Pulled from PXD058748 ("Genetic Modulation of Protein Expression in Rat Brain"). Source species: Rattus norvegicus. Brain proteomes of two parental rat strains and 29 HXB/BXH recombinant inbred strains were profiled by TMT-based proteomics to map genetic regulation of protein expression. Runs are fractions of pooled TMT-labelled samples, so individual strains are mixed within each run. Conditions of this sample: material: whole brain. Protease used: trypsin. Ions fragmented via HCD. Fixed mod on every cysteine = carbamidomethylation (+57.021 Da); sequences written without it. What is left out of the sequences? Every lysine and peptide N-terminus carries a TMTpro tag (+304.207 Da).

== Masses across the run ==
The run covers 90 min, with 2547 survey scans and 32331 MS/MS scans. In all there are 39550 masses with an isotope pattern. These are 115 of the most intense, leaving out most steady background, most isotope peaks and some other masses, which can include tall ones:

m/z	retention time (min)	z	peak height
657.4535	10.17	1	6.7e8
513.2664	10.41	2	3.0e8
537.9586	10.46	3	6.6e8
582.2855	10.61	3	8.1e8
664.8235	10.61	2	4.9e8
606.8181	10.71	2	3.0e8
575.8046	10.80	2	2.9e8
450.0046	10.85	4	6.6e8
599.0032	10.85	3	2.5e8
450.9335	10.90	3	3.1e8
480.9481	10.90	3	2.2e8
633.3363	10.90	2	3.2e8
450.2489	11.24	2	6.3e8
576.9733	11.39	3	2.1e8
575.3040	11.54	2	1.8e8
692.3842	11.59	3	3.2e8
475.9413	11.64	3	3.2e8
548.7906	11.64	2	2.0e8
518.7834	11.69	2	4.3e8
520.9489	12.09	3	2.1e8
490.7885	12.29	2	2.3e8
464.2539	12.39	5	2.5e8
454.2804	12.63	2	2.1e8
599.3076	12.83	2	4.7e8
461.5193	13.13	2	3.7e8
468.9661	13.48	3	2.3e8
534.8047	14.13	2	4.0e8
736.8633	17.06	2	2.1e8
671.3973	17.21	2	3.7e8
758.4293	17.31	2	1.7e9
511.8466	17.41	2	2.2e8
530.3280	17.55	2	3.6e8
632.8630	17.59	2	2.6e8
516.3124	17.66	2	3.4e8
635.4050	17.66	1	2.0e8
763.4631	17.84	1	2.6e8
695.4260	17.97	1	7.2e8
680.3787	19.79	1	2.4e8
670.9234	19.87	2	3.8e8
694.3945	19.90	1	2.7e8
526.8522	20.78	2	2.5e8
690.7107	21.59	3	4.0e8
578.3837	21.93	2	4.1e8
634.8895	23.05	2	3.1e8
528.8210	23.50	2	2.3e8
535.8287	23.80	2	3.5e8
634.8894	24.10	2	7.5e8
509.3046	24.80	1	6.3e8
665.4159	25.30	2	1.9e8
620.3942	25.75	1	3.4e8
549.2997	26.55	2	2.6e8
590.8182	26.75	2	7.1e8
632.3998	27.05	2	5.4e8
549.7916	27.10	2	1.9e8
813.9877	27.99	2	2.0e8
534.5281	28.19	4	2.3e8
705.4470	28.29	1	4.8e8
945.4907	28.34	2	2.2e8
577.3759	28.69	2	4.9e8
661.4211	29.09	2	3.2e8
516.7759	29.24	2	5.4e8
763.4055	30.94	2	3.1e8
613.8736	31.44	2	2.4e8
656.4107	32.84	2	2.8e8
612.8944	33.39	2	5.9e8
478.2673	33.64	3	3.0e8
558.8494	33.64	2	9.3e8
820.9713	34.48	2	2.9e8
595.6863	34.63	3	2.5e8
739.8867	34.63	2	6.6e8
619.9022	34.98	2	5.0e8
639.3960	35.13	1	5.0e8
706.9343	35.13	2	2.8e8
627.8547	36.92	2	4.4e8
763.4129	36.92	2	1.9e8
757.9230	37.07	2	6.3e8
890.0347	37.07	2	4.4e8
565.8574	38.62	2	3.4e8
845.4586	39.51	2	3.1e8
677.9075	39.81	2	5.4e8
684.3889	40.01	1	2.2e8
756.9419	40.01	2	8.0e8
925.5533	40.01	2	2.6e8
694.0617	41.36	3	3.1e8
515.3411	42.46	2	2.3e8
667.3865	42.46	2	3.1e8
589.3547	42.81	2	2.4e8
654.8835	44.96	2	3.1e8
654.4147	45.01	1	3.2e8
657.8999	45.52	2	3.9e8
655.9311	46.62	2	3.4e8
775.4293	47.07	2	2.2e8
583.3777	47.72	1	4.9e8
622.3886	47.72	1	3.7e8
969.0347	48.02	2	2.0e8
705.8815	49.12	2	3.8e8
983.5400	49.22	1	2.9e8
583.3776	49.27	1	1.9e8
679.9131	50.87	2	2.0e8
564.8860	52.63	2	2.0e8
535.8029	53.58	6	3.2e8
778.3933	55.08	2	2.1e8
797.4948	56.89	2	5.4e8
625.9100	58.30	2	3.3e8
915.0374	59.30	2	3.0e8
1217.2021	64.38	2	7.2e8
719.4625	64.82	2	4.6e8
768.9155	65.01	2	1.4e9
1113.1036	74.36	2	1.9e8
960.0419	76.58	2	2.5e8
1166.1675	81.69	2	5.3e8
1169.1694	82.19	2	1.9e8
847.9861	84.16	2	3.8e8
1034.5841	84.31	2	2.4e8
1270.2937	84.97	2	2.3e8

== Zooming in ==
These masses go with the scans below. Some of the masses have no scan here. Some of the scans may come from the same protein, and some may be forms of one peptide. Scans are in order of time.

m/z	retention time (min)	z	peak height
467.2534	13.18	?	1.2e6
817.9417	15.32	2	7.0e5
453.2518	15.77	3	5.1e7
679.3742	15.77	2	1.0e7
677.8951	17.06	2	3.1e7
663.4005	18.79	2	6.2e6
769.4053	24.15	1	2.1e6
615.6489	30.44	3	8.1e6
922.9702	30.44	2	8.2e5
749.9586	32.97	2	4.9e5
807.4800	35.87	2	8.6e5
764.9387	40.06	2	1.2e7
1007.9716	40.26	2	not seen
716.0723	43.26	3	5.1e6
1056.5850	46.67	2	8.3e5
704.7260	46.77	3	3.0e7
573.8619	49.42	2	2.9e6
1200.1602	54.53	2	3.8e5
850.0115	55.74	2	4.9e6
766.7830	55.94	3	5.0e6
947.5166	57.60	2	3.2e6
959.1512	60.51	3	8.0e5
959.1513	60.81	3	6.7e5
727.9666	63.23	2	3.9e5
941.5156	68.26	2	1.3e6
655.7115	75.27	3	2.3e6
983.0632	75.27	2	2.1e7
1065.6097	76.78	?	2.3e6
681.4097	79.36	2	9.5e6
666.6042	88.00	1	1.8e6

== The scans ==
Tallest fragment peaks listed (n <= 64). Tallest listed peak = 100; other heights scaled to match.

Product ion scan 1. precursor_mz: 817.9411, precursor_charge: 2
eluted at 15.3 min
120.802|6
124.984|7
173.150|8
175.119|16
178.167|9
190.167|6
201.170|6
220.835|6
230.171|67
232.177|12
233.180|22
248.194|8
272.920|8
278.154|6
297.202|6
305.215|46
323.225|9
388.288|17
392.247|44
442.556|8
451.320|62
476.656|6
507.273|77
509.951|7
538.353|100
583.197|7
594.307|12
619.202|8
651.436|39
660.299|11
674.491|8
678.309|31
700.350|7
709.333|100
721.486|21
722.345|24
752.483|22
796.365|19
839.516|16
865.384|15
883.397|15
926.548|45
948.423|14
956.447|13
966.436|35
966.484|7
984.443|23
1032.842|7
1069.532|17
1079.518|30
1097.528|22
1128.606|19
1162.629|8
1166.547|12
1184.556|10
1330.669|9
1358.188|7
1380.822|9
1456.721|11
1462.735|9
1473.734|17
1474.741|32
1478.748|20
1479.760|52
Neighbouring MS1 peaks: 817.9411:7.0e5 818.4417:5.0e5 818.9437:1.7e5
First choice: SDSDSSTLSK 99%
Protein: WW and C2 domain containing 1 (Wwc1, A0ABK0L144)
Fragment ions: y2 (538.353) | b4 (709.333) | b2 (507.273) | y1 (451.320) | whole tag (305.215) | y6 (926.548) | b1 (392.247) | y3 (651.436) | b7-H2O (966.436) | b8-H2O (1079.518) | b7 (984.443) | b8 (1097.528) | y4 (752.483) | y8 (1128.606) | b5 (796.365) | a8 (1069.532) | y5 (839.516) | b6-H2O (865.384) | b6 (883.397) | a7 (956.447) | b3 (594.307) | b9-H2O (1166.547) | b9 (1184.556)

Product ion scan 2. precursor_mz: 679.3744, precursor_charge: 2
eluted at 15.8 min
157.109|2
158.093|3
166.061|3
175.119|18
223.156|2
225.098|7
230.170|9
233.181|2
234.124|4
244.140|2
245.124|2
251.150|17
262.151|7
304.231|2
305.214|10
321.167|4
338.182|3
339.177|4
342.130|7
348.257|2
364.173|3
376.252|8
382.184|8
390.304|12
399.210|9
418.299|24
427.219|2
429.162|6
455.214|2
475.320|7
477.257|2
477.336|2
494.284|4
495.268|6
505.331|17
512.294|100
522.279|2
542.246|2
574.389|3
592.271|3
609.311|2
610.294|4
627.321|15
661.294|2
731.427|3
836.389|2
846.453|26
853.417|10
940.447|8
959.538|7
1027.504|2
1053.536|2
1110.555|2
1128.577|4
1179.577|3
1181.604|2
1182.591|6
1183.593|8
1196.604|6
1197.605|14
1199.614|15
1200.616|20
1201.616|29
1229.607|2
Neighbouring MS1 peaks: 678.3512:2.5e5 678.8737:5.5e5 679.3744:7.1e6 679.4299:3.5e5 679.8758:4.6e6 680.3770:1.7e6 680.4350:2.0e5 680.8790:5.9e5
First choice: LSPEDIHSR 99%
Protein: Tyrosine-protein phosphatase non-receptor type substrate 1 (Sirpa, P97710)
Fragment ions: y4 (512.294) | b5 (846.453) | b1 (418.299) | y1 (175.119) | b2 (505.331) | int. IH (251.150) | y5 (627.321) | a1 (390.304) | whole tag (305.214) | y7 (853.417) | y3 (399.210) | y8 (940.447) | y3-NH3 (382.184) | b6 (959.538) | int. PED (342.130) | y2 (262.151) | int. HS (225.098) | int. SPED (429.162) | y4-NH3 (495.268) | y4-H2O (494.284) | y5-NH3 (610.294) | a3 (574.389) | b4 (731.427) | int. PEDIH (592.271) | y1-NH3 (158.093) | int. IHS (338.182) | int. PEDI (455.214) | a2 (477.336) | y2-NH3 (245.124) | y7-NH3 (836.389) | y2-H2O (244.140) | y5-H2O (609.311) | y1-H2O (157.109) | int. IH-CO (223.156)

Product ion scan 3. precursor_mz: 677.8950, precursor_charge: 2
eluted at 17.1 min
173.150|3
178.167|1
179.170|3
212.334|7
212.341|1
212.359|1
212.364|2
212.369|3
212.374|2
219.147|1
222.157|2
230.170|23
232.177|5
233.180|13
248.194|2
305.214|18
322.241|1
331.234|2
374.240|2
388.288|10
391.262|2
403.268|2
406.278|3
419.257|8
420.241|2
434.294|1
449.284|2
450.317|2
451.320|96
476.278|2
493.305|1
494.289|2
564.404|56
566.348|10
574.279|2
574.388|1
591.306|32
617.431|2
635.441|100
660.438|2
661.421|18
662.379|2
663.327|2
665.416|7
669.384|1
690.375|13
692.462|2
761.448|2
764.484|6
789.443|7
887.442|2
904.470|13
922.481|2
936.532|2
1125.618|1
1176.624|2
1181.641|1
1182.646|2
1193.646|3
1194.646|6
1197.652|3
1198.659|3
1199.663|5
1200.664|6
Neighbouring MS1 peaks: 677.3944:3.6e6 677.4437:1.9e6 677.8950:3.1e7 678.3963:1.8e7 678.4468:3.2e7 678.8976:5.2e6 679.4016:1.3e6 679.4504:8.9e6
First choice: NGDVVDK 99%
Protein: Thioredoxin, mitochondrial (Txn2, P97615)
Fragment ions: y1 (451.320) | b3 (591.306) | whole tag (305.214) | b6 (904.470) | b4 (690.375) | y2 (566.348) | b1 (419.257) | b5 (789.443) | y3 (665.416) | y4 (764.484) | b2 (476.278) | a1 (391.262) | b3-NH3 (574.279) | b6-NH3 (887.442) | y6 (936.532) | a5 (761.448) | a4 (662.379) | y1-NH3 (434.294) | parent-NH3++ (669.384)

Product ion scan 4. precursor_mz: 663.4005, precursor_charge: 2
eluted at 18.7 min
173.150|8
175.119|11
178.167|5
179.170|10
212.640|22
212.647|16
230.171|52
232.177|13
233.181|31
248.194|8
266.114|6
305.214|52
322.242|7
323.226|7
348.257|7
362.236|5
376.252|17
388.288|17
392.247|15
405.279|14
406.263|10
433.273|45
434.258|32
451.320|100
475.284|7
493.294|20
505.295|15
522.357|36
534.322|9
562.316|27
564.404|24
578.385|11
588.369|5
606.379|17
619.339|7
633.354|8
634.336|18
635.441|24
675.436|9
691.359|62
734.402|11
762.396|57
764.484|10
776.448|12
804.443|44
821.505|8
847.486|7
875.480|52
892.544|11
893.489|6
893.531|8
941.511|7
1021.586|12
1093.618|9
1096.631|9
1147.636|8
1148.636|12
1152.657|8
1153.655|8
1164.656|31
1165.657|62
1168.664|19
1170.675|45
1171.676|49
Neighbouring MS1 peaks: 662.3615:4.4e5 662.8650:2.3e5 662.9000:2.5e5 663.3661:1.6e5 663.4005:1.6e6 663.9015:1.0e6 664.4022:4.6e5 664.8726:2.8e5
First choice: AEGEIAK 90%
Protein: Ig-like domain-containing protein (H2-M10.3, A0ABK0L3Q2)
Fragment ions: y1 (451.320) | b4 (691.359) | whole tag (305.214) | b6 (875.480) | b5 (804.443) | y2 (522.357) | b3 (562.316) | y3 (635.441) | b1 (376.252) | b2 (505.295) | a5 (776.448) | y4 (764.484) | a3 (534.322) | y5 (821.505) | a1 (348.257) | a6 (847.486)

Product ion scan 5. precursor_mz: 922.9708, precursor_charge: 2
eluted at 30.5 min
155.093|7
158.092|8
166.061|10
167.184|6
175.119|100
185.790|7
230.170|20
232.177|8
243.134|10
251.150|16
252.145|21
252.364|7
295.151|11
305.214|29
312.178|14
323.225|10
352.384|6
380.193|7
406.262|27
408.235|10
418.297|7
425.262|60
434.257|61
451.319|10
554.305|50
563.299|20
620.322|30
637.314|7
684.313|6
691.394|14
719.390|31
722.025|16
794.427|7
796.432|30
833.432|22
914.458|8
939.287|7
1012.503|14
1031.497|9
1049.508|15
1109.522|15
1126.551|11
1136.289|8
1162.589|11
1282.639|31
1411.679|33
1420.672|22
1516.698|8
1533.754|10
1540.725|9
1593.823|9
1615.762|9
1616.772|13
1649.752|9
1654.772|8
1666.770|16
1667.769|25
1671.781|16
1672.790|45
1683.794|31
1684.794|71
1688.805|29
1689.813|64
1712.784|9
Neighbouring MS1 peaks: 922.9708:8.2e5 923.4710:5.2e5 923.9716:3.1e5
First choice: EEGVNSELEELHR 99%
Protein: Rab11 family-interacting protein 5 (Rab11fip5, A0A0G2K1W1)
Fragment ions: y1 (175.119) | b1 (434.257) | y3 (425.262) | y4 (554.305) | y12 (1411.679) | y11 (1282.639) | b4 (719.390) | y6 (796.432) | b3 (620.322) | whole tag (305.214) | a1 (406.262) | b10 (1420.672) | b5 (833.432) | b2 (563.299) | int. LH (251.150) | b7 (1049.508) | y9-NH3 (1109.522) | a4 (691.394) | y8 (1012.503) | y2 (312.178) | b8 (1162.589) | y2-NH3 (295.151) | y9 (1126.551) | y3-NH3 (408.235) | b11 (1533.754) | int. EL (243.134) | b7-H2O (1031.497) | y1-NH3 (158.092) | parent-NH3++ (914.458) | int. ELH (380.193)

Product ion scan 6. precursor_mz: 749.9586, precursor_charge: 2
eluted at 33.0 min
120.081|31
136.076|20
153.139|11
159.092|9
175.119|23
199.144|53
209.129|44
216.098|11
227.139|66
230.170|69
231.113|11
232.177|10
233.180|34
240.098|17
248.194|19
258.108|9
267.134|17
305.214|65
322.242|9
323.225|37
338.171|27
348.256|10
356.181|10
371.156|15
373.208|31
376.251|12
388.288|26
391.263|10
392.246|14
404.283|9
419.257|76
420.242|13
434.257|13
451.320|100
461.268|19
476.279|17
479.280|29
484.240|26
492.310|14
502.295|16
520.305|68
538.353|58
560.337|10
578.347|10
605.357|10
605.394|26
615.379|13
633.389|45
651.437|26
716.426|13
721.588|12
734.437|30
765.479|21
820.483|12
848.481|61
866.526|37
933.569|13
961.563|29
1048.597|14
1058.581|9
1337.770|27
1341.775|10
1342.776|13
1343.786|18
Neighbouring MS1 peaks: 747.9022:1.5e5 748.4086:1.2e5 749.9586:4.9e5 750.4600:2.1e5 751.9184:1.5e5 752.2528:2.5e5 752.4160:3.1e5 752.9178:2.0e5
First choice: NTITNLSK 99%
Protein: DNA topoisomerase 1 (Top1, Q9WUL0)
Fragment ions: y1 (451.320) | b1 (419.257) | b2 (520.305) | whole tag (305.214) | b5 (848.481) | y2 (538.353) | b3 (633.389) | y5 (866.526) | b4 (734.437) | b6 (961.563) | y3 (651.437) | a3 (605.394) | y4 (765.479) | b2-H2O (502.295) | a2 (492.310) | b7 (1048.597) | b4-H2O (716.426) | b3-H2O (615.379) | a6 (933.569) | a5 (820.483) | int. TN (216.098) | a1 (391.263)

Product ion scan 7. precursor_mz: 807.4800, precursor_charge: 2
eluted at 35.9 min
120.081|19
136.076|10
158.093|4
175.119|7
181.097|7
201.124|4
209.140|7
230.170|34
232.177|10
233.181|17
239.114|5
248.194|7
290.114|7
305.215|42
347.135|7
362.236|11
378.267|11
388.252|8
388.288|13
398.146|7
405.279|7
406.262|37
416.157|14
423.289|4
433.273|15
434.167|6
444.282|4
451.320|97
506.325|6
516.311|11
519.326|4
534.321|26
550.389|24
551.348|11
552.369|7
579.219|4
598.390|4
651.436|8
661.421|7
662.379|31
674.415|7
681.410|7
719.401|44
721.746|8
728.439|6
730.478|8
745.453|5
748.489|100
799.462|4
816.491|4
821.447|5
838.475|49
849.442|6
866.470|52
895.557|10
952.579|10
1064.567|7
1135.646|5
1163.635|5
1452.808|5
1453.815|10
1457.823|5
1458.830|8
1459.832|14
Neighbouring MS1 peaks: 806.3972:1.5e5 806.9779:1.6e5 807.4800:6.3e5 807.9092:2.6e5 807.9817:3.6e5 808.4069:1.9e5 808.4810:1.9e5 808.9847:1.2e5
First choice: TQQGFPTVK 99%
Protein: Nuclear factor of activated T-cells 5 (Nfat5, D3ZGB1)
Fragment ions: y4 (748.489) | y1 (451.320) | b5 (866.470) | a5 (838.475) | b4 (719.401) | whole tag (305.215) | b1 (406.262) | b3 (662.379) | b2 (534.321) | y2 (550.389) | F immonium (120.081) | b2-H2O (516.311) | a1 (378.267) | y6 (952.579) | y5 (895.557) | y4-H2O (730.478) | y3 (651.436) | b7 (1064.567) | a2 (506.325) | b5-NH3 (849.442) | a8 (1135.646) | b8 (1163.635) | int. TV (201.124)

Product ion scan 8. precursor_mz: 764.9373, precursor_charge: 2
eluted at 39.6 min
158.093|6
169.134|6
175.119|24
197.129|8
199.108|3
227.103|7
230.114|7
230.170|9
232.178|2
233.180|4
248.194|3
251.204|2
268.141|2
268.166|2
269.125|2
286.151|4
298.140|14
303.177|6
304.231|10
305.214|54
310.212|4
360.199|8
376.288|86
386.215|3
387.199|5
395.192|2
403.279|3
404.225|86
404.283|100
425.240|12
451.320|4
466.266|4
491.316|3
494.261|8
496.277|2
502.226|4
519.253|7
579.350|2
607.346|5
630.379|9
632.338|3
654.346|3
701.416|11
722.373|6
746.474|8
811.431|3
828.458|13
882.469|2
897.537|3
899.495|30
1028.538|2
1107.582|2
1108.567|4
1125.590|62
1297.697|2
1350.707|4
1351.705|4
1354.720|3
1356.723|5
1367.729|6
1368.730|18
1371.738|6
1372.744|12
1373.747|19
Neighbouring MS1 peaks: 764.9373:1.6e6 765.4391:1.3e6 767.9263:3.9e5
First choice: VPEAPVIDTQR 99%
Protein: Tripartite motif-containing protein 46 (Trim46, A0A0G2JXN2)
Fragment ions: b1 (404.283) | y3 (404.225) | a1 (376.288) | y10 (1125.590) | whole tag (305.214) | y8 (899.495) | y1 (175.119) | int. PEA (298.140) | y7 (828.458) | int. PVID (425.240) | b4 (701.416) | b3 (630.379) | int. PEAPV (494.261) | int. PV (197.129) | int. PE (227.103) | int. TQ (230.114) | y4 (519.253) | int. PV-CO (169.134) | y2 (303.177) | y1-NH3 (158.093) | int. PEAPVI (607.346) | y3-NH3 (387.199) | y2-NH3 (286.151) | y4-NH3 (502.226) | y10-NH3 (1108.567) | int. PVI (310.212) | y7-NH3 (811.431) | int. PE-CO (199.108) | y3-H2O (386.215) | b6 (897.537) | y5 (632.338) | int. PVIDTQ (654.346) | int. PEAP (395.192) | y10-H2O (1107.582) | int. APV (268.166) | y8-NH3 (882.469) | y9 (1028.538)

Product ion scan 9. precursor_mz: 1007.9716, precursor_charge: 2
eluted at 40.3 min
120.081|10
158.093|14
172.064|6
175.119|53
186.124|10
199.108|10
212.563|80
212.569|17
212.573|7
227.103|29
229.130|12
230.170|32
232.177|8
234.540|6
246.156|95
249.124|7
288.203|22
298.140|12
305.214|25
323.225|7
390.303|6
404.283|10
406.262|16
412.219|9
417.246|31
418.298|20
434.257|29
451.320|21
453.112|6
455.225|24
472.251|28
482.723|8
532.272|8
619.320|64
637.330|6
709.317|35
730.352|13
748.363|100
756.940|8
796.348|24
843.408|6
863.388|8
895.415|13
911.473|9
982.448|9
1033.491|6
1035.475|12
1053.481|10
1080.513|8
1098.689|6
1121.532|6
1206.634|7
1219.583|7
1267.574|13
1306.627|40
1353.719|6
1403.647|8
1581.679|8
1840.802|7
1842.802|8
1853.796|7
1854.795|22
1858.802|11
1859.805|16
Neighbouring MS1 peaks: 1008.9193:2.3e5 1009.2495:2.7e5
First choice: ECDSVSAVDEFPEAR 99%
Protein: ubiquitinyl hydrolase 1 (Otud4, A0ABK0LA32)
Fragment ions: y6 (748.363) | y2 (246.156) | y5 (619.320) | y1 (175.119) | y12 (1306.627) | b3 (709.317) | b1 (434.257) | int. PE (227.103) | y4 (472.251) | whole tag (305.214) | y4-NH3 (455.225) | b4 (796.348) | a1 (406.262) | y1-NH3 (158.093) | y6-H2O (730.352) | b5 (895.415) | b9 (1267.574) | b7-H2O (1035.475) | int. PEA (298.140) | y2-NH3 (229.130) | b7 (1053.481) | F immonium (120.081) | int. PE-CO (199.108) | b6 (982.448) | y7 (863.388) | y13-H2O (1403.647) | y14 (1581.679) | y9 (1033.491)

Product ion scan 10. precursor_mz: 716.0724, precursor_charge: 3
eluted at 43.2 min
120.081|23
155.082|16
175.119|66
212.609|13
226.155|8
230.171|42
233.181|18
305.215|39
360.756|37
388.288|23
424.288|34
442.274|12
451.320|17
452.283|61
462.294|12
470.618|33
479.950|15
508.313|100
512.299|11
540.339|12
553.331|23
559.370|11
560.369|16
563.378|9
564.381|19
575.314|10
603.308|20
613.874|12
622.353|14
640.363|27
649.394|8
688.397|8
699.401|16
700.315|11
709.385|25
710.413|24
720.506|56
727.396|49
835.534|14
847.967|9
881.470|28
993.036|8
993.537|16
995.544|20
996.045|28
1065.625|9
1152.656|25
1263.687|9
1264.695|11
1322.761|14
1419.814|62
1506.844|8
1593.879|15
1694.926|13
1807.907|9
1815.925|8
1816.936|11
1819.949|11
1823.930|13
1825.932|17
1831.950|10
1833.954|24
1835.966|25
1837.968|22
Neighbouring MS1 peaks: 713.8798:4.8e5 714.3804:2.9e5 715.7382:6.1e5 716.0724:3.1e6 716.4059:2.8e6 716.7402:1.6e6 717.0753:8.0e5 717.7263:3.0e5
First choice: FTSSPGLSTEDLKR 99%
Protein: Peripheral plasma membrane protein CASK (Cask, Q62915)
Fragment ions: y1 (175.119) | y10 (1419.814) | b1 (452.283) | y3 (720.506) | b4 (727.396) | whole tag (305.215) | y3++ (360.756) | a1 (424.288) | b6 (881.470) | b3 (640.363) | b4-H2O (709.385) | y7 (1152.656) | y10++ (710.413) | F immonium (120.081) | b2 (553.331) | int. PG (155.082) | a4 (699.401) | y12 (1593.879) | b3-H2O (622.353) | y9 (1322.761) | y4 (835.534) | y13 (1694.926) | y6 (1065.625) | y13++ (847.967) | y11 (1506.844)

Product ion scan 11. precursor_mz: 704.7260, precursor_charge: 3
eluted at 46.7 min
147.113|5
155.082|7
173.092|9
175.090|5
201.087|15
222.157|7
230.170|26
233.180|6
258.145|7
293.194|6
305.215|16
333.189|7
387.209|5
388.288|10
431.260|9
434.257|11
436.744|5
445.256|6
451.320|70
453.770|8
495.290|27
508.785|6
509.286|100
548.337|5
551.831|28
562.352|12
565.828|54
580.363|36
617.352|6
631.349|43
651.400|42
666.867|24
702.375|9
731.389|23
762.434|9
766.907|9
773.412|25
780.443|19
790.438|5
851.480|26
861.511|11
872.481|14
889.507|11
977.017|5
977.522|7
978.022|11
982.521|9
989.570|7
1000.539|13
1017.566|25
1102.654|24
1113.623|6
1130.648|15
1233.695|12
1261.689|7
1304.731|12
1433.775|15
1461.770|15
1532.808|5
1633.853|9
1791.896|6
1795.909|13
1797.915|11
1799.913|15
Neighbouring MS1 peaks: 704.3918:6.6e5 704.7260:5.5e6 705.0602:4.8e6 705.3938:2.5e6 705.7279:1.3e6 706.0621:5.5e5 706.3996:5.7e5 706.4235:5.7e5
First choice: EREAVQLMAEAEK 99%
Protein: Beta-soluble NSF attachment protein (Napb, P85969)
Fragment ions: b6++ (509.286) | y1 (451.320) | b7++ (565.828) | b8++ (631.349) | y3 (651.400) | y2 (580.363) | y5 (851.480) | b6 (1017.566) | b4-NH3 (773.412) | b9++ (666.867) | a7 (1102.654) | b10++ (731.389) | y4 (780.443) | whole tag (305.215) | a10 (1433.775) | b10 (1461.770) | int. EA (201.087) | b7 (1130.648) | b5-NH3 (872.481) | b6-NH3 (1000.539) | y9-H2O (1304.731) | a8 (1233.695) | y2-H2O (562.352) | b5 (889.507) | b1 (434.257) | a5 (861.511) | int. EA-CO (173.092) | y6 (982.521) | b3-NH3 (702.375) | y4-H2O (762.434) | b11++ (766.907) | b8 (1261.689) | a6 (989.570) | b5++ (445.256) | b7-NH3 (1113.623) | b11 (1532.808) | b4-NH3++ (387.209) | b4 (790.438) | b5-NH3++ (436.744)

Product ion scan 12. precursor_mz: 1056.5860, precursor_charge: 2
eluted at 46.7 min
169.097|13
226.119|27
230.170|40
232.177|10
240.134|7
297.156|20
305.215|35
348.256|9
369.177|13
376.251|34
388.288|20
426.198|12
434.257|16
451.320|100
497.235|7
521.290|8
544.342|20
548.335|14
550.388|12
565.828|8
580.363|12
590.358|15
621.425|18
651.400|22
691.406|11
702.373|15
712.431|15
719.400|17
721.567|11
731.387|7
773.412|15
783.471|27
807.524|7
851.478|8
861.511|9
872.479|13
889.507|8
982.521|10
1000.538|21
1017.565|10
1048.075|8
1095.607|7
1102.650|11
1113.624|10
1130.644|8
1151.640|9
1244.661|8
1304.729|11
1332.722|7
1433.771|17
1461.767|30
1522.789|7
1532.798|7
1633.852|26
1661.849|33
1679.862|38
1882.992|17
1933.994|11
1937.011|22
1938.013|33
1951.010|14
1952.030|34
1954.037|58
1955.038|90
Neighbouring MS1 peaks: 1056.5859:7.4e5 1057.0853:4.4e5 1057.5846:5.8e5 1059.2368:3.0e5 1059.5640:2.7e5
Same neutral mass as scan 11, at another charge and at about the same time. Shared peaks include scan 11's b10, b10++, b11, y1, y2, y3, y5 and y6.
First choice: EREAVQLMAEAEK 99%
Protein: Beta-soluble NSF attachment protein (Napb, P85969)
Fragment ions: y1 (451.320) | whole tag (305.215) | b12 (1661.849) | b10 (1461.767) | a12 (1633.852) | y3 (651.400) | b6-NH3 (1000.538) | a10 (1433.771) | b3 (719.400) | b1 (434.257) | b4-NH3 (773.412) | b2 (590.358) | b3-NH3 (702.373) | b5-NH3 (872.479) | y2 (580.363) | y9-H2O (1304.729) | a7 (1102.650) | a3 (691.406) | b6 (1017.565) | b7-NH3 (1113.624) | y6 (982.521) | a5 (861.511) | y5 (851.478) | b8-NH3 (1244.661) | parent-NH3++ (1048.075) | b7++ (565.828) | b5 (889.507) | b7 (1130.644) | b9 (1332.722) | b11 (1532.798) | y7 (1095.607) | b10++ (731.387)

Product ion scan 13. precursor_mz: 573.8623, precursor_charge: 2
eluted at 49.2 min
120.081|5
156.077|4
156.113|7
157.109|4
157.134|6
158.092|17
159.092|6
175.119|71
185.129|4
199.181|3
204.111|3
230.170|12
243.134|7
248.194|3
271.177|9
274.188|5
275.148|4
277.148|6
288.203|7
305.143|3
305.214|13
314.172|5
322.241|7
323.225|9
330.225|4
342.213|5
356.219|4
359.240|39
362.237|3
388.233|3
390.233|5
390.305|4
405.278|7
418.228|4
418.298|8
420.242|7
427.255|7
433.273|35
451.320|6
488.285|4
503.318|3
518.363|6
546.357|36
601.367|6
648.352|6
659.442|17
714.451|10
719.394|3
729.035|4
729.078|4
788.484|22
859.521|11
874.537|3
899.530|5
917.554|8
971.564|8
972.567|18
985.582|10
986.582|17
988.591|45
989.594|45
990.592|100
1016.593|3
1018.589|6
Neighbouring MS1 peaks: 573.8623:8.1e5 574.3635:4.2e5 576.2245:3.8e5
First choice: QILEALR 90%; alternatively QLLEALR 10%
Protein: Peripheral plasma membrane protein CASK (Cask, Q62915)
Fragment ions (best match): y1 (175.119) | y3 (359.240) | b2 (546.357) | b1 (433.273) | b4 (788.484) | b3 (659.442) | y1-NH3 (158.092) | whole tag (305.214) | b5 (859.521) | y6 (714.451) | y2-NH3 (271.177) | y2 (288.203) | int. ILEA (427.255) | a1 (405.278) | a2 (518.363) | y5 (601.367) | y3-NH3 (342.213) | int. LEA (314.172) | y4 (488.285) | y1-H2O (157.109) | int. ILE (356.219)

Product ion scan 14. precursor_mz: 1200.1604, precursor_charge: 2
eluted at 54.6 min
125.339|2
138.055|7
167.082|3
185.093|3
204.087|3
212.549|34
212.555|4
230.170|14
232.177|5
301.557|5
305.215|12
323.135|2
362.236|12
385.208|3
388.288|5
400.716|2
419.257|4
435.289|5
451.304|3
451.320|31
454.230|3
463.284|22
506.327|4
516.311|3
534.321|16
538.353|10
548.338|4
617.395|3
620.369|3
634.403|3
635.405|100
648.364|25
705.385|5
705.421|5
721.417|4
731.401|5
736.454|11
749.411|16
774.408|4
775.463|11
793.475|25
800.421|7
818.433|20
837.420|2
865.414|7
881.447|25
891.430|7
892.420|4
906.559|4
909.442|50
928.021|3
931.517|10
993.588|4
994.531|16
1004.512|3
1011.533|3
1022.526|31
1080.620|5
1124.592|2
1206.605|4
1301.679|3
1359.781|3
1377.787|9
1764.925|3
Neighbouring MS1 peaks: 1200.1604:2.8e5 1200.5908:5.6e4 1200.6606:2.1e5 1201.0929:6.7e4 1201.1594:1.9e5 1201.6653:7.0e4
First choice: GTANTCIPSISSIGTPSK 99%
Protein: Netrin G1 (Ntng1, A0ABK0M1D2)
Fragment ions: y3 (635.405) | b6 (909.442) | y1 (451.320) | b7 (1022.526) | y5 (793.475) | a6 (881.447) | b4 (648.364) | b2 (463.284) | a7 (994.531) | b5 (749.411) | b3 (534.321) | b1 (362.236) | whole tag (305.215) | y4 (736.454) | y5-H2O (775.463) | y2 (538.353) | y11 (1377.787) | b6-H2O (891.430) | y8 (1080.620) | a2 (435.289) | b5-H2O (731.401) | a5 (721.417) | a3 (506.327) | y7 (993.588) | y6 (906.559) | b9 (1206.605) | b6-NH3 (892.420) | int. PS-H2O (167.082) | a4 (620.369) | y11-H2O (1359.781) | int. PS (185.093) | int. PSIS (385.208) | b3-H2O (516.311) | y3-H2O (617.395) | b10-H2O (1301.679) | b15 (1764.925) | b7-H2O (1004.512)

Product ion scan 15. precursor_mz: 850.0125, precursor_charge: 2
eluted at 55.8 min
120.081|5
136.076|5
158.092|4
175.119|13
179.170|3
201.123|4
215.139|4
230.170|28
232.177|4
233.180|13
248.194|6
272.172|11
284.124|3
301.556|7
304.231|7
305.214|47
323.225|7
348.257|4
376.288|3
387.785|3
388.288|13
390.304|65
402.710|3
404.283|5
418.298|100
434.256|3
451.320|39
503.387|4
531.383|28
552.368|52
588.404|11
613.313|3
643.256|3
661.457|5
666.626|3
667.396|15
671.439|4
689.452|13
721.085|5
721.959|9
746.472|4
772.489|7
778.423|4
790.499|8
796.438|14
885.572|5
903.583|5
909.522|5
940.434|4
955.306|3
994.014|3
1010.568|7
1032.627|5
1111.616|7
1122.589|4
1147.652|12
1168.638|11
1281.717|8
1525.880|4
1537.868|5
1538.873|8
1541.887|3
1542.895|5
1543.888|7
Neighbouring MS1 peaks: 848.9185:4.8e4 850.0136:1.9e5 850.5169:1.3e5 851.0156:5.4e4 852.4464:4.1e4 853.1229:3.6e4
First choice: ILGTTLEDTK 99%
Protein: von Willebrand factor A domain-containing protein 5A (Vwa5a, Q75WE7)
Fragment ions: b1 (418.298) | a1 (390.304) | y2 (552.368) | whole tag (305.214) | y1 (451.320) | b2 (531.383) | y3 (667.396) | y4 (796.438) | b4 (689.452) | b8 (1147.652) | b3 (588.404) | y8 (1168.638) | y9 (1281.717) | b5 (790.499) | y7 (1111.616) | b5-H2O (772.489) | y6 (1010.568) | a4 (661.457) | b6 (903.583) | y5 (909.522) | b6-H2O (885.572) | b7 (1032.627) | a2 (503.387) | y4-H2O (778.423) | int. TL (215.139) | b4-H2O (671.439)

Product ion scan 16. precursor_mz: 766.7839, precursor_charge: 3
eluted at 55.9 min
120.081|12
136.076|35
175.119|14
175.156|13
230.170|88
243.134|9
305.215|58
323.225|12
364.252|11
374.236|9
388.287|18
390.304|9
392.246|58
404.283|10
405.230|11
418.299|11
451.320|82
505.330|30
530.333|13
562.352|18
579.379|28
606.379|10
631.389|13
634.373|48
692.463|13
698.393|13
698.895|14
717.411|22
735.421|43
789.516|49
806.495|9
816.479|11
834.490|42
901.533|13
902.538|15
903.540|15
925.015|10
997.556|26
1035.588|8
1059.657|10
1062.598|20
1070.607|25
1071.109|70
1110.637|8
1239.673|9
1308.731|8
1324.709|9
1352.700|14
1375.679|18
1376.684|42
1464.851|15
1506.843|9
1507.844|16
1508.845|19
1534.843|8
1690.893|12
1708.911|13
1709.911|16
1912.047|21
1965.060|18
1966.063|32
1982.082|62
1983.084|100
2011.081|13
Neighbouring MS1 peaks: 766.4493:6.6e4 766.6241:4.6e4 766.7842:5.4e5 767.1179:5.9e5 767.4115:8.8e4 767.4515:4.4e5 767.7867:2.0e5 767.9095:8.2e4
First choice: SLETVYLERNPLQK 99%
Protein: Protein phosphatase 1 regulatory subunit 7 (Ppp1r7, Q5HZV9)
Fragment ions: y1 (451.320) | b1 (392.246) | whole tag (305.215) | y4 (789.516) | b3 (634.373) | b4 (735.421) | b5 (834.490) | Y immonium (136.076) | b2 (505.330) | y2 (579.379) | b6 (997.556) | b4-H2O (717.411) | y2-NH3 (562.352) | y9 (1464.851) | b9++ M+1 (698.895) | y3 (692.463) | y6++ (530.333) | b9++ (698.393) | b5-H2O (816.479) | a1 (364.252) | a3 (606.379) | y6 (1059.657) | b8 (1239.673) | a5 (806.495) | int. LE (243.134) | b7 (1110.637)

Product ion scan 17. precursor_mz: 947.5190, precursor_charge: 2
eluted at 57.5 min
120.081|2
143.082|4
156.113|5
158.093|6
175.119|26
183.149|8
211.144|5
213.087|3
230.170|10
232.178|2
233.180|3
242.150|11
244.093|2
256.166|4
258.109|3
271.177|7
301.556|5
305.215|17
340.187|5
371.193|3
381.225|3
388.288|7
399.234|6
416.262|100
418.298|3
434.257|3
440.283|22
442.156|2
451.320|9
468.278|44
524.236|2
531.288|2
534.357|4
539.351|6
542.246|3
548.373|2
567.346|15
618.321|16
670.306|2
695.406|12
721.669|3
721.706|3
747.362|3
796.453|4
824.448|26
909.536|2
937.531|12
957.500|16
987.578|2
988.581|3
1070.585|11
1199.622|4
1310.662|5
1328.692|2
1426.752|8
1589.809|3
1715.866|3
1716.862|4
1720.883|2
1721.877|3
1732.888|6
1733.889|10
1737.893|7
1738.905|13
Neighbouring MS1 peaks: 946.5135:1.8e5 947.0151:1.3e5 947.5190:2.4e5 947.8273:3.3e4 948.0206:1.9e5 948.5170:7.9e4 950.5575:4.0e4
First choice: YVQELPLESDGALR 99%
Protein: von Willebrand factor A domain-containing protein 5A (Vwa5a, Q75WE7)
Fragment ions: y4 (416.262) | b1 (468.278) | y1 (175.119) | b4 (824.448) | a1 (440.283) | whole tag (305.215) | y9 (957.500) | y6 (618.321) | b2 (567.346) | b5 (937.531) | b3 (695.406) | y10 (1070.585) | int. GAL (242.150) | y13 (1426.752) | int. LP-CO (183.149) | y2-NH3 (271.177) | y1-NH3 (158.093) | y4-NH3 (399.234) | a2 (539.351) | y12-NH3 (1310.662) | int. ELP (340.187) | int. LP (211.144) | a4 (796.453) | y11 (1199.622) | y7 (747.362) | int. PLESD (542.246) | int. QE (258.109) | int. QEL (371.193) | b12-NH3 (1589.809) | a5 (909.536) | y5 (531.288) | int. DGA (244.093)

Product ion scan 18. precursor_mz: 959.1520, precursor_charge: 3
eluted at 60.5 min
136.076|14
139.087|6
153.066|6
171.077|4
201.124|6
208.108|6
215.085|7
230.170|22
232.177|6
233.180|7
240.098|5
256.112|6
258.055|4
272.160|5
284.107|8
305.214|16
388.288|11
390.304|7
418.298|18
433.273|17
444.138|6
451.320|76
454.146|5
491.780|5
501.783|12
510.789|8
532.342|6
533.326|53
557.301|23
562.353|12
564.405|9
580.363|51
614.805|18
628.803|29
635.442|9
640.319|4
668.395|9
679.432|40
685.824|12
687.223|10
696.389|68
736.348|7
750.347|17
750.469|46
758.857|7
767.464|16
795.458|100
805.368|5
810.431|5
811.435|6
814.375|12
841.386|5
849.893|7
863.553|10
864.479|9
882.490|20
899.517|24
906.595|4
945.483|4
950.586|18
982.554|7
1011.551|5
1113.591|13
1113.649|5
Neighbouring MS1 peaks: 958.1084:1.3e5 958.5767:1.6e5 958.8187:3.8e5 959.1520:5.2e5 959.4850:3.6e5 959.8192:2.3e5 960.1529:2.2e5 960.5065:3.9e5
First choice: LDYVSM[+15.9949]MCNEQAYSLAVEK 45%; alternatively LDYVSMM[+15.9949]CNEQAYSLAVEK 45%
Protein: NADH dehydrogenase [ubiquinone] iron-sulfur protein 2, mitochondrial (Ndufs2, Q641Y2)
Fragment ions (best match): b4 (795.458) | y1 (451.320) | b3 (696.389) | b2 (533.326) | y2 (580.363) | y4 (750.469) | y3 (679.432) | b5 (882.490) | y6 (950.586) | b1 (418.298) | a4 (767.464) | whole tag (305.214) | Y immonium (136.076) | y2-H2O (562.353) | y5 (863.553) | b5-H2O (864.479) | a3 (668.395) | a1 (390.304) | int. SL (201.124) | int. SLA (272.160) | y7 (1113.649)

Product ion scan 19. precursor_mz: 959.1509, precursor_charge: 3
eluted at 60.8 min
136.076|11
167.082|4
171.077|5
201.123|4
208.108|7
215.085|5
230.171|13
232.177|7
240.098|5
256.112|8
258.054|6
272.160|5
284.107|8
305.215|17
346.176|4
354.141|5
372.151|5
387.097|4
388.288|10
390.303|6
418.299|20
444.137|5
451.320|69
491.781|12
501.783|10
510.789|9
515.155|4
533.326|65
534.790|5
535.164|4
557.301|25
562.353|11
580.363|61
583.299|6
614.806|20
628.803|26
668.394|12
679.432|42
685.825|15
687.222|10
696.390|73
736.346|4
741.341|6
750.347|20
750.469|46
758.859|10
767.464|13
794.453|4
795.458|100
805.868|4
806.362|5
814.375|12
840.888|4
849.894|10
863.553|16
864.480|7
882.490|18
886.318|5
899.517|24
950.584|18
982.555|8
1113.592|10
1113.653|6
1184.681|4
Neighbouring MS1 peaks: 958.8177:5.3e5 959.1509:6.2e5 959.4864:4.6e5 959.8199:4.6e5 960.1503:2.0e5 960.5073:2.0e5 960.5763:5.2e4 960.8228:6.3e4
First choice: LDYVSM[+15.9949]MCNEQAYSLAVEK 45%; alternatively LDYVSMM[+15.9949]CNEQAYSLAVEK 45%
Protein: NADH dehydrogenase [ubiquinone] iron-sulfur protein 2, mitochondrial (Ndufs2, Q641Y2)
Fragment ions (best match): b4 (795.458) | b3 (696.390) | y1 (451.320) | b2 (533.326) | y2 (580.363) | y4 (750.469) | y3 (679.432) | b1 (418.299) | b5 (882.490) | y6 (950.584) | whole tag (305.215) | y5 (863.553) | a4 (767.464) | a3 (668.394) | y2-H2O (562.353) | Y immonium (136.076) | b5-H2O (864.480) | y7 (1113.653) | a1 (390.303) | int. SLA (272.160) | int. NEQ (372.151) | int. NEQ-H2O (354.141) | int. SL (201.123) | int. MCNE (535.164) | y8 (1184.681)

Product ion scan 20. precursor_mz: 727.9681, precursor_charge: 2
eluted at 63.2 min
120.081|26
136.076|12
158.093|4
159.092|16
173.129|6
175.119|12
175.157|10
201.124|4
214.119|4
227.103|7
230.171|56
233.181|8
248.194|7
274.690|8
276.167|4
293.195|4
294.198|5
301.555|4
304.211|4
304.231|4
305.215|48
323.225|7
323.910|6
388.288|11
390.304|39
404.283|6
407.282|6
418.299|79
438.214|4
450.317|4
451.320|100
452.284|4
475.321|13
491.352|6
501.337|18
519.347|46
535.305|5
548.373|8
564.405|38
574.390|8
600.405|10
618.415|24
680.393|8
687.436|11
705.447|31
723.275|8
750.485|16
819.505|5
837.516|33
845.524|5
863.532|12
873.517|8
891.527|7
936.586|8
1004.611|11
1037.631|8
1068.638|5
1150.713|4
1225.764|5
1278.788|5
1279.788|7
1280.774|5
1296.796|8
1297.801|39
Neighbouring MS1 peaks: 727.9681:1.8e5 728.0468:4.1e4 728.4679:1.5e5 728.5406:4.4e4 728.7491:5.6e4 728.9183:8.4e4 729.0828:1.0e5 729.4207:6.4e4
First choice: LTVSWLK 90%; alternatively ITVSWLK 10%
Protein: Neurofascin (Nfasc, P97685)
Fragment ions (best match): y1 (451.320) | b1 (418.299) | whole tag (305.215) | b2 (519.347) | a1 (390.304) | y2 (564.405) | y4 (837.516) | b4 (705.447) | b3 (618.415) | b2-H2O (501.337) | y3 (750.485) | W immonium (159.092) | a5 (863.532) | b4-H2O (687.436) | b6 (1004.611) | b3-H2O (600.405) | b5-H2O (873.517) | y5 (936.586) | y6 (1037.631) | b5 (891.527) | a2 (491.352) | int. TV-CO (173.129) | y4-H2O (819.505) | int. TV (201.124)

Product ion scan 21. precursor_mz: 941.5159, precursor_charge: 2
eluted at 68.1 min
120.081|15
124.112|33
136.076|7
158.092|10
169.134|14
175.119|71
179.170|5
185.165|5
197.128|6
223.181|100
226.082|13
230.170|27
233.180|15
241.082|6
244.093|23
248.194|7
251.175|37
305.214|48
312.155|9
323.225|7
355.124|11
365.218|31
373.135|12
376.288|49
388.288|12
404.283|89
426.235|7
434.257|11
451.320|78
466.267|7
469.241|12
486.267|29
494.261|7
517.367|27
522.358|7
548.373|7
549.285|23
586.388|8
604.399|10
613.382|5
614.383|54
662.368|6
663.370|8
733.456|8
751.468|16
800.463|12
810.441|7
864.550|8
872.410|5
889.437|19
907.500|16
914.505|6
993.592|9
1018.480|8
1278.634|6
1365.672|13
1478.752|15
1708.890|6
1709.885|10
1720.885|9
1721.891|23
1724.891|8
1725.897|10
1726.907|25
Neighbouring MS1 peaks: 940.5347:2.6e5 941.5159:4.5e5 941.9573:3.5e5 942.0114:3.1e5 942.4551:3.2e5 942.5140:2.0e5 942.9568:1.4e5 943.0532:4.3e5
First choice: VISFIENTSTPVDR 99%
Protein: TBC1 domain family member 23 (Tbc1d23, D4AAH9)
Fragment ions: b1 (404.283) | y1 (175.119) | a1 (376.288) | whole tag (305.214) | y4 (486.267) | b2 (517.367) | y8 (889.437) | b4 (751.468) | F immonium (120.081) | y13 (1478.752) | y12 (1365.672) | y4-NH3 (469.241) | y1-NH3 (158.092) | b3 (604.399) | int. PVD (312.155) | b6 (993.592) | b4-H2O (733.456) | b5 (864.550) | b3-H2O (586.388) | y9 (1018.480) | y11 (1278.634) | y8-NH3 (872.410)

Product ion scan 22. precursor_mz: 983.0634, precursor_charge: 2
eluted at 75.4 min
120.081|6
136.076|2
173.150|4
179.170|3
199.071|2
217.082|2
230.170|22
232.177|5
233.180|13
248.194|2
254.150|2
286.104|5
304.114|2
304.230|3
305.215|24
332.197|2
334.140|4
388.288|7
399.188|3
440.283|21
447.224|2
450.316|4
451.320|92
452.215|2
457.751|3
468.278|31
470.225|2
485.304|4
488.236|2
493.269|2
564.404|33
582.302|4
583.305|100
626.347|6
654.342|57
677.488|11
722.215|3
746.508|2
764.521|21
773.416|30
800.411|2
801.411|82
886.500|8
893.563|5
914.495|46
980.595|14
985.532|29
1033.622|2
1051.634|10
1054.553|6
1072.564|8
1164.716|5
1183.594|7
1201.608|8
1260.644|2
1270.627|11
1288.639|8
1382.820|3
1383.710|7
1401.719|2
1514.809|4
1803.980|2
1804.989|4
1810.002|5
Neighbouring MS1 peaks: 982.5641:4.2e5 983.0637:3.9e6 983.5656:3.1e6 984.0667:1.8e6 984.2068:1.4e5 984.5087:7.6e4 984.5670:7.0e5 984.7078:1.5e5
First choice: YDAFLASESLIK 99%
Protein: Large ribosomal subunit protein uL1 (Rpl10a, P62907)
Fragment ions: b2 (583.305) | y1 (451.320) | b4 (801.411) | b3 (654.342) | b5 (914.495) | y2 (564.404) | b1 (468.278) | a4 (773.416) | b6 (985.532) | whole tag (305.215) | a1 (440.283) | y4 (764.521) | y6 (980.595) | b9-H2O (1270.627) | y3 (677.488) | y7 (1051.634) | b9 (1288.639) | b7 (1072.564) | b8 (1201.608) | a5 (886.500) | b8-H2O (1183.594) | b10-H2O (1383.710) | a3 (626.347) | F immonium (120.081) | b7-H2O (1054.553) | y5 (893.563) | int. SES-H2O (286.104) | y8 (1164.716) | int. DAF (334.140) | b11 (1514.809) | y10 (1382.820) | b10 (1401.719) | Y immonium (136.076) | a9 (1260.644) | y7-H2O (1033.622) | int. SE-H2O (199.071) | int. SE (217.082) | int. AFL (332.197) | y4-H2O (746.508) | int. DAFL (447.224) | int. SES (304.114)

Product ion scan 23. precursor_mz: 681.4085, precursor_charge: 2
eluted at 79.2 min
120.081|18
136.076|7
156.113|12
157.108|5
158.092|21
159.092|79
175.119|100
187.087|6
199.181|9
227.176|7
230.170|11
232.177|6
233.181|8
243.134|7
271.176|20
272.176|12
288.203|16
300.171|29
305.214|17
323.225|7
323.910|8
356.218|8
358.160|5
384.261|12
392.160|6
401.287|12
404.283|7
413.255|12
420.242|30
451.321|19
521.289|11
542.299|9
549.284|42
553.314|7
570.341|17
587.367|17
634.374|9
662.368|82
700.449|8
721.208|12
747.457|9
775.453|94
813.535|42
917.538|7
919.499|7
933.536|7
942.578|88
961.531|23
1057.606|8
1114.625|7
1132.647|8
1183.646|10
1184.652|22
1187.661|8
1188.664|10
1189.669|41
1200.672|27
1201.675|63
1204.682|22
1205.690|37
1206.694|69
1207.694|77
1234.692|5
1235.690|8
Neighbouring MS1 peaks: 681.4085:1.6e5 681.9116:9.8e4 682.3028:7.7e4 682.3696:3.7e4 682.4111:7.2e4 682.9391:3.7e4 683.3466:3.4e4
First choice: DEIIWLLR 99%
Protein: Nck-associated protein 1 (Nckap1, P55161)
Fragment ions: y1 (175.119) | b4 (775.453) | y7 (942.578) | b3 (662.368) | W immonium (159.092) | b2 (549.284) | y6 (813.535) | b1 (420.242) | int. IW (300.171) | b5 (961.531) | y1-NH3 (158.092) | y2-NH3 (271.176) | y4-NH3 (570.341) | y4 (587.367) | whole tag (305.214) | y2 (288.203) | y3 (401.287) | int. IIW (413.255) | y3-NH3 (384.261) | int. IW-CO (272.176) | a2 (521.289) | int. II-CO (199.181) | a4 (747.457) | a3 (634.374) | int. EIIW (542.299) | int. EII (356.218) | y5 (700.449) | int. EI (243.134) | int. II (227.176) | a5 (933.536) | y1-H2O (157.108)

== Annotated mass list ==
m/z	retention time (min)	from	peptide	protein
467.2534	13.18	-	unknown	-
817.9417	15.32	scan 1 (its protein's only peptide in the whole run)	SDSDSSTLSK	Wwc1 (rests on one peptide)
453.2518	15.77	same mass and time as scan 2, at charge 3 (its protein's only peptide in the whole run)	LSPEDIHSR	Sirpa (rests on one peptide)
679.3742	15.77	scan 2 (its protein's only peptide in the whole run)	LSPEDIHSR	Sirpa (rests on one peptide)
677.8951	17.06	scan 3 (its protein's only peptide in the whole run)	NGDVVDK	Txn2 (rests on one peptide)
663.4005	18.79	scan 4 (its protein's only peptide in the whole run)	AEGEIAK	H2-M10.3 (rests on one peptide)
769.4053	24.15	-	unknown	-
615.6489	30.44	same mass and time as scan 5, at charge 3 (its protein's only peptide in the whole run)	EEGVNSELEELHR	Rab11fip5 (rests on one peptide)
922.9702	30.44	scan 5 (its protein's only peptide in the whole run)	EEGVNSELEELHR	Rab11fip5 (rests on one peptide)
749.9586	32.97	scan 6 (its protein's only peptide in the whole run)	NTITNLSK	Top1 (rests on one peptide)
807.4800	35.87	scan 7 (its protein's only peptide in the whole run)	TQQGFPTVK	Nfat5 (rests on one peptide)
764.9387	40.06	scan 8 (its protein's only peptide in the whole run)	VPEAPVIDTQR	Trim46 (rests on one peptide)
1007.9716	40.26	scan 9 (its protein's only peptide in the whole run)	ECDSVSAVDEFPEAR	Otud4 (rests on one peptide)
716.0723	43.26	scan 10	FTSSPGLSTEDLKR	Cask
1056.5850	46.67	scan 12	EREAVQLMAEAEK	Napb
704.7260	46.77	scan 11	EREAVQLMAEAEK	Napb
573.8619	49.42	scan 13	QILEALR	Cask
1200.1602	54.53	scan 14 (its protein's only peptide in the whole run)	GTANTCIPSISSIGTPSK	Ntng1 (rests on one peptide)
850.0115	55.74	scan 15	ILGTTLEDTK	Vwa5a
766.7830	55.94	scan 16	SLETVYLERNPLQK	Ppp1r7
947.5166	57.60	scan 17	YVQELPLESDGALR	Vwa5a
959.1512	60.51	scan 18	LDYVSM[+15.9949]MCNEQAYSLAVEK (site uncertain)	Ndufs2
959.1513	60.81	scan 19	LDYVSM[+15.9949]MCNEQAYSLAVEK (site uncertain)	Ndufs2
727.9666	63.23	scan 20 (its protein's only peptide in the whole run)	LTVSWLK	Nfasc (rests on one peptide)
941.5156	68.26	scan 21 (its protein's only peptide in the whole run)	VISFIENTSTPVDR	Tbc1d23 (rests on one peptide)
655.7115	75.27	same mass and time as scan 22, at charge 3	YDAFLASESLIK	Rpl10a
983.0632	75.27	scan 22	YDAFLASESLIK	Rpl10a
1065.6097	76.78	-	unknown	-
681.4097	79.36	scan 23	DEIIWLLR	Nckap1
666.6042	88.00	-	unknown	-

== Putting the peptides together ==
- Scans 10 and 13: 2 peptides of Peripheral plasma membrane protein CASK (Cask, Q62915). These scans cover residues 48-61 and 124-130 of its 909 residues.
- Scans 15 and 17: 2 peptides of von Willebrand factor A domain-containing protein 5A (Vwa5a, Q75WE7). These scans cover residues 129-142 and 713-722 of its 822 residues.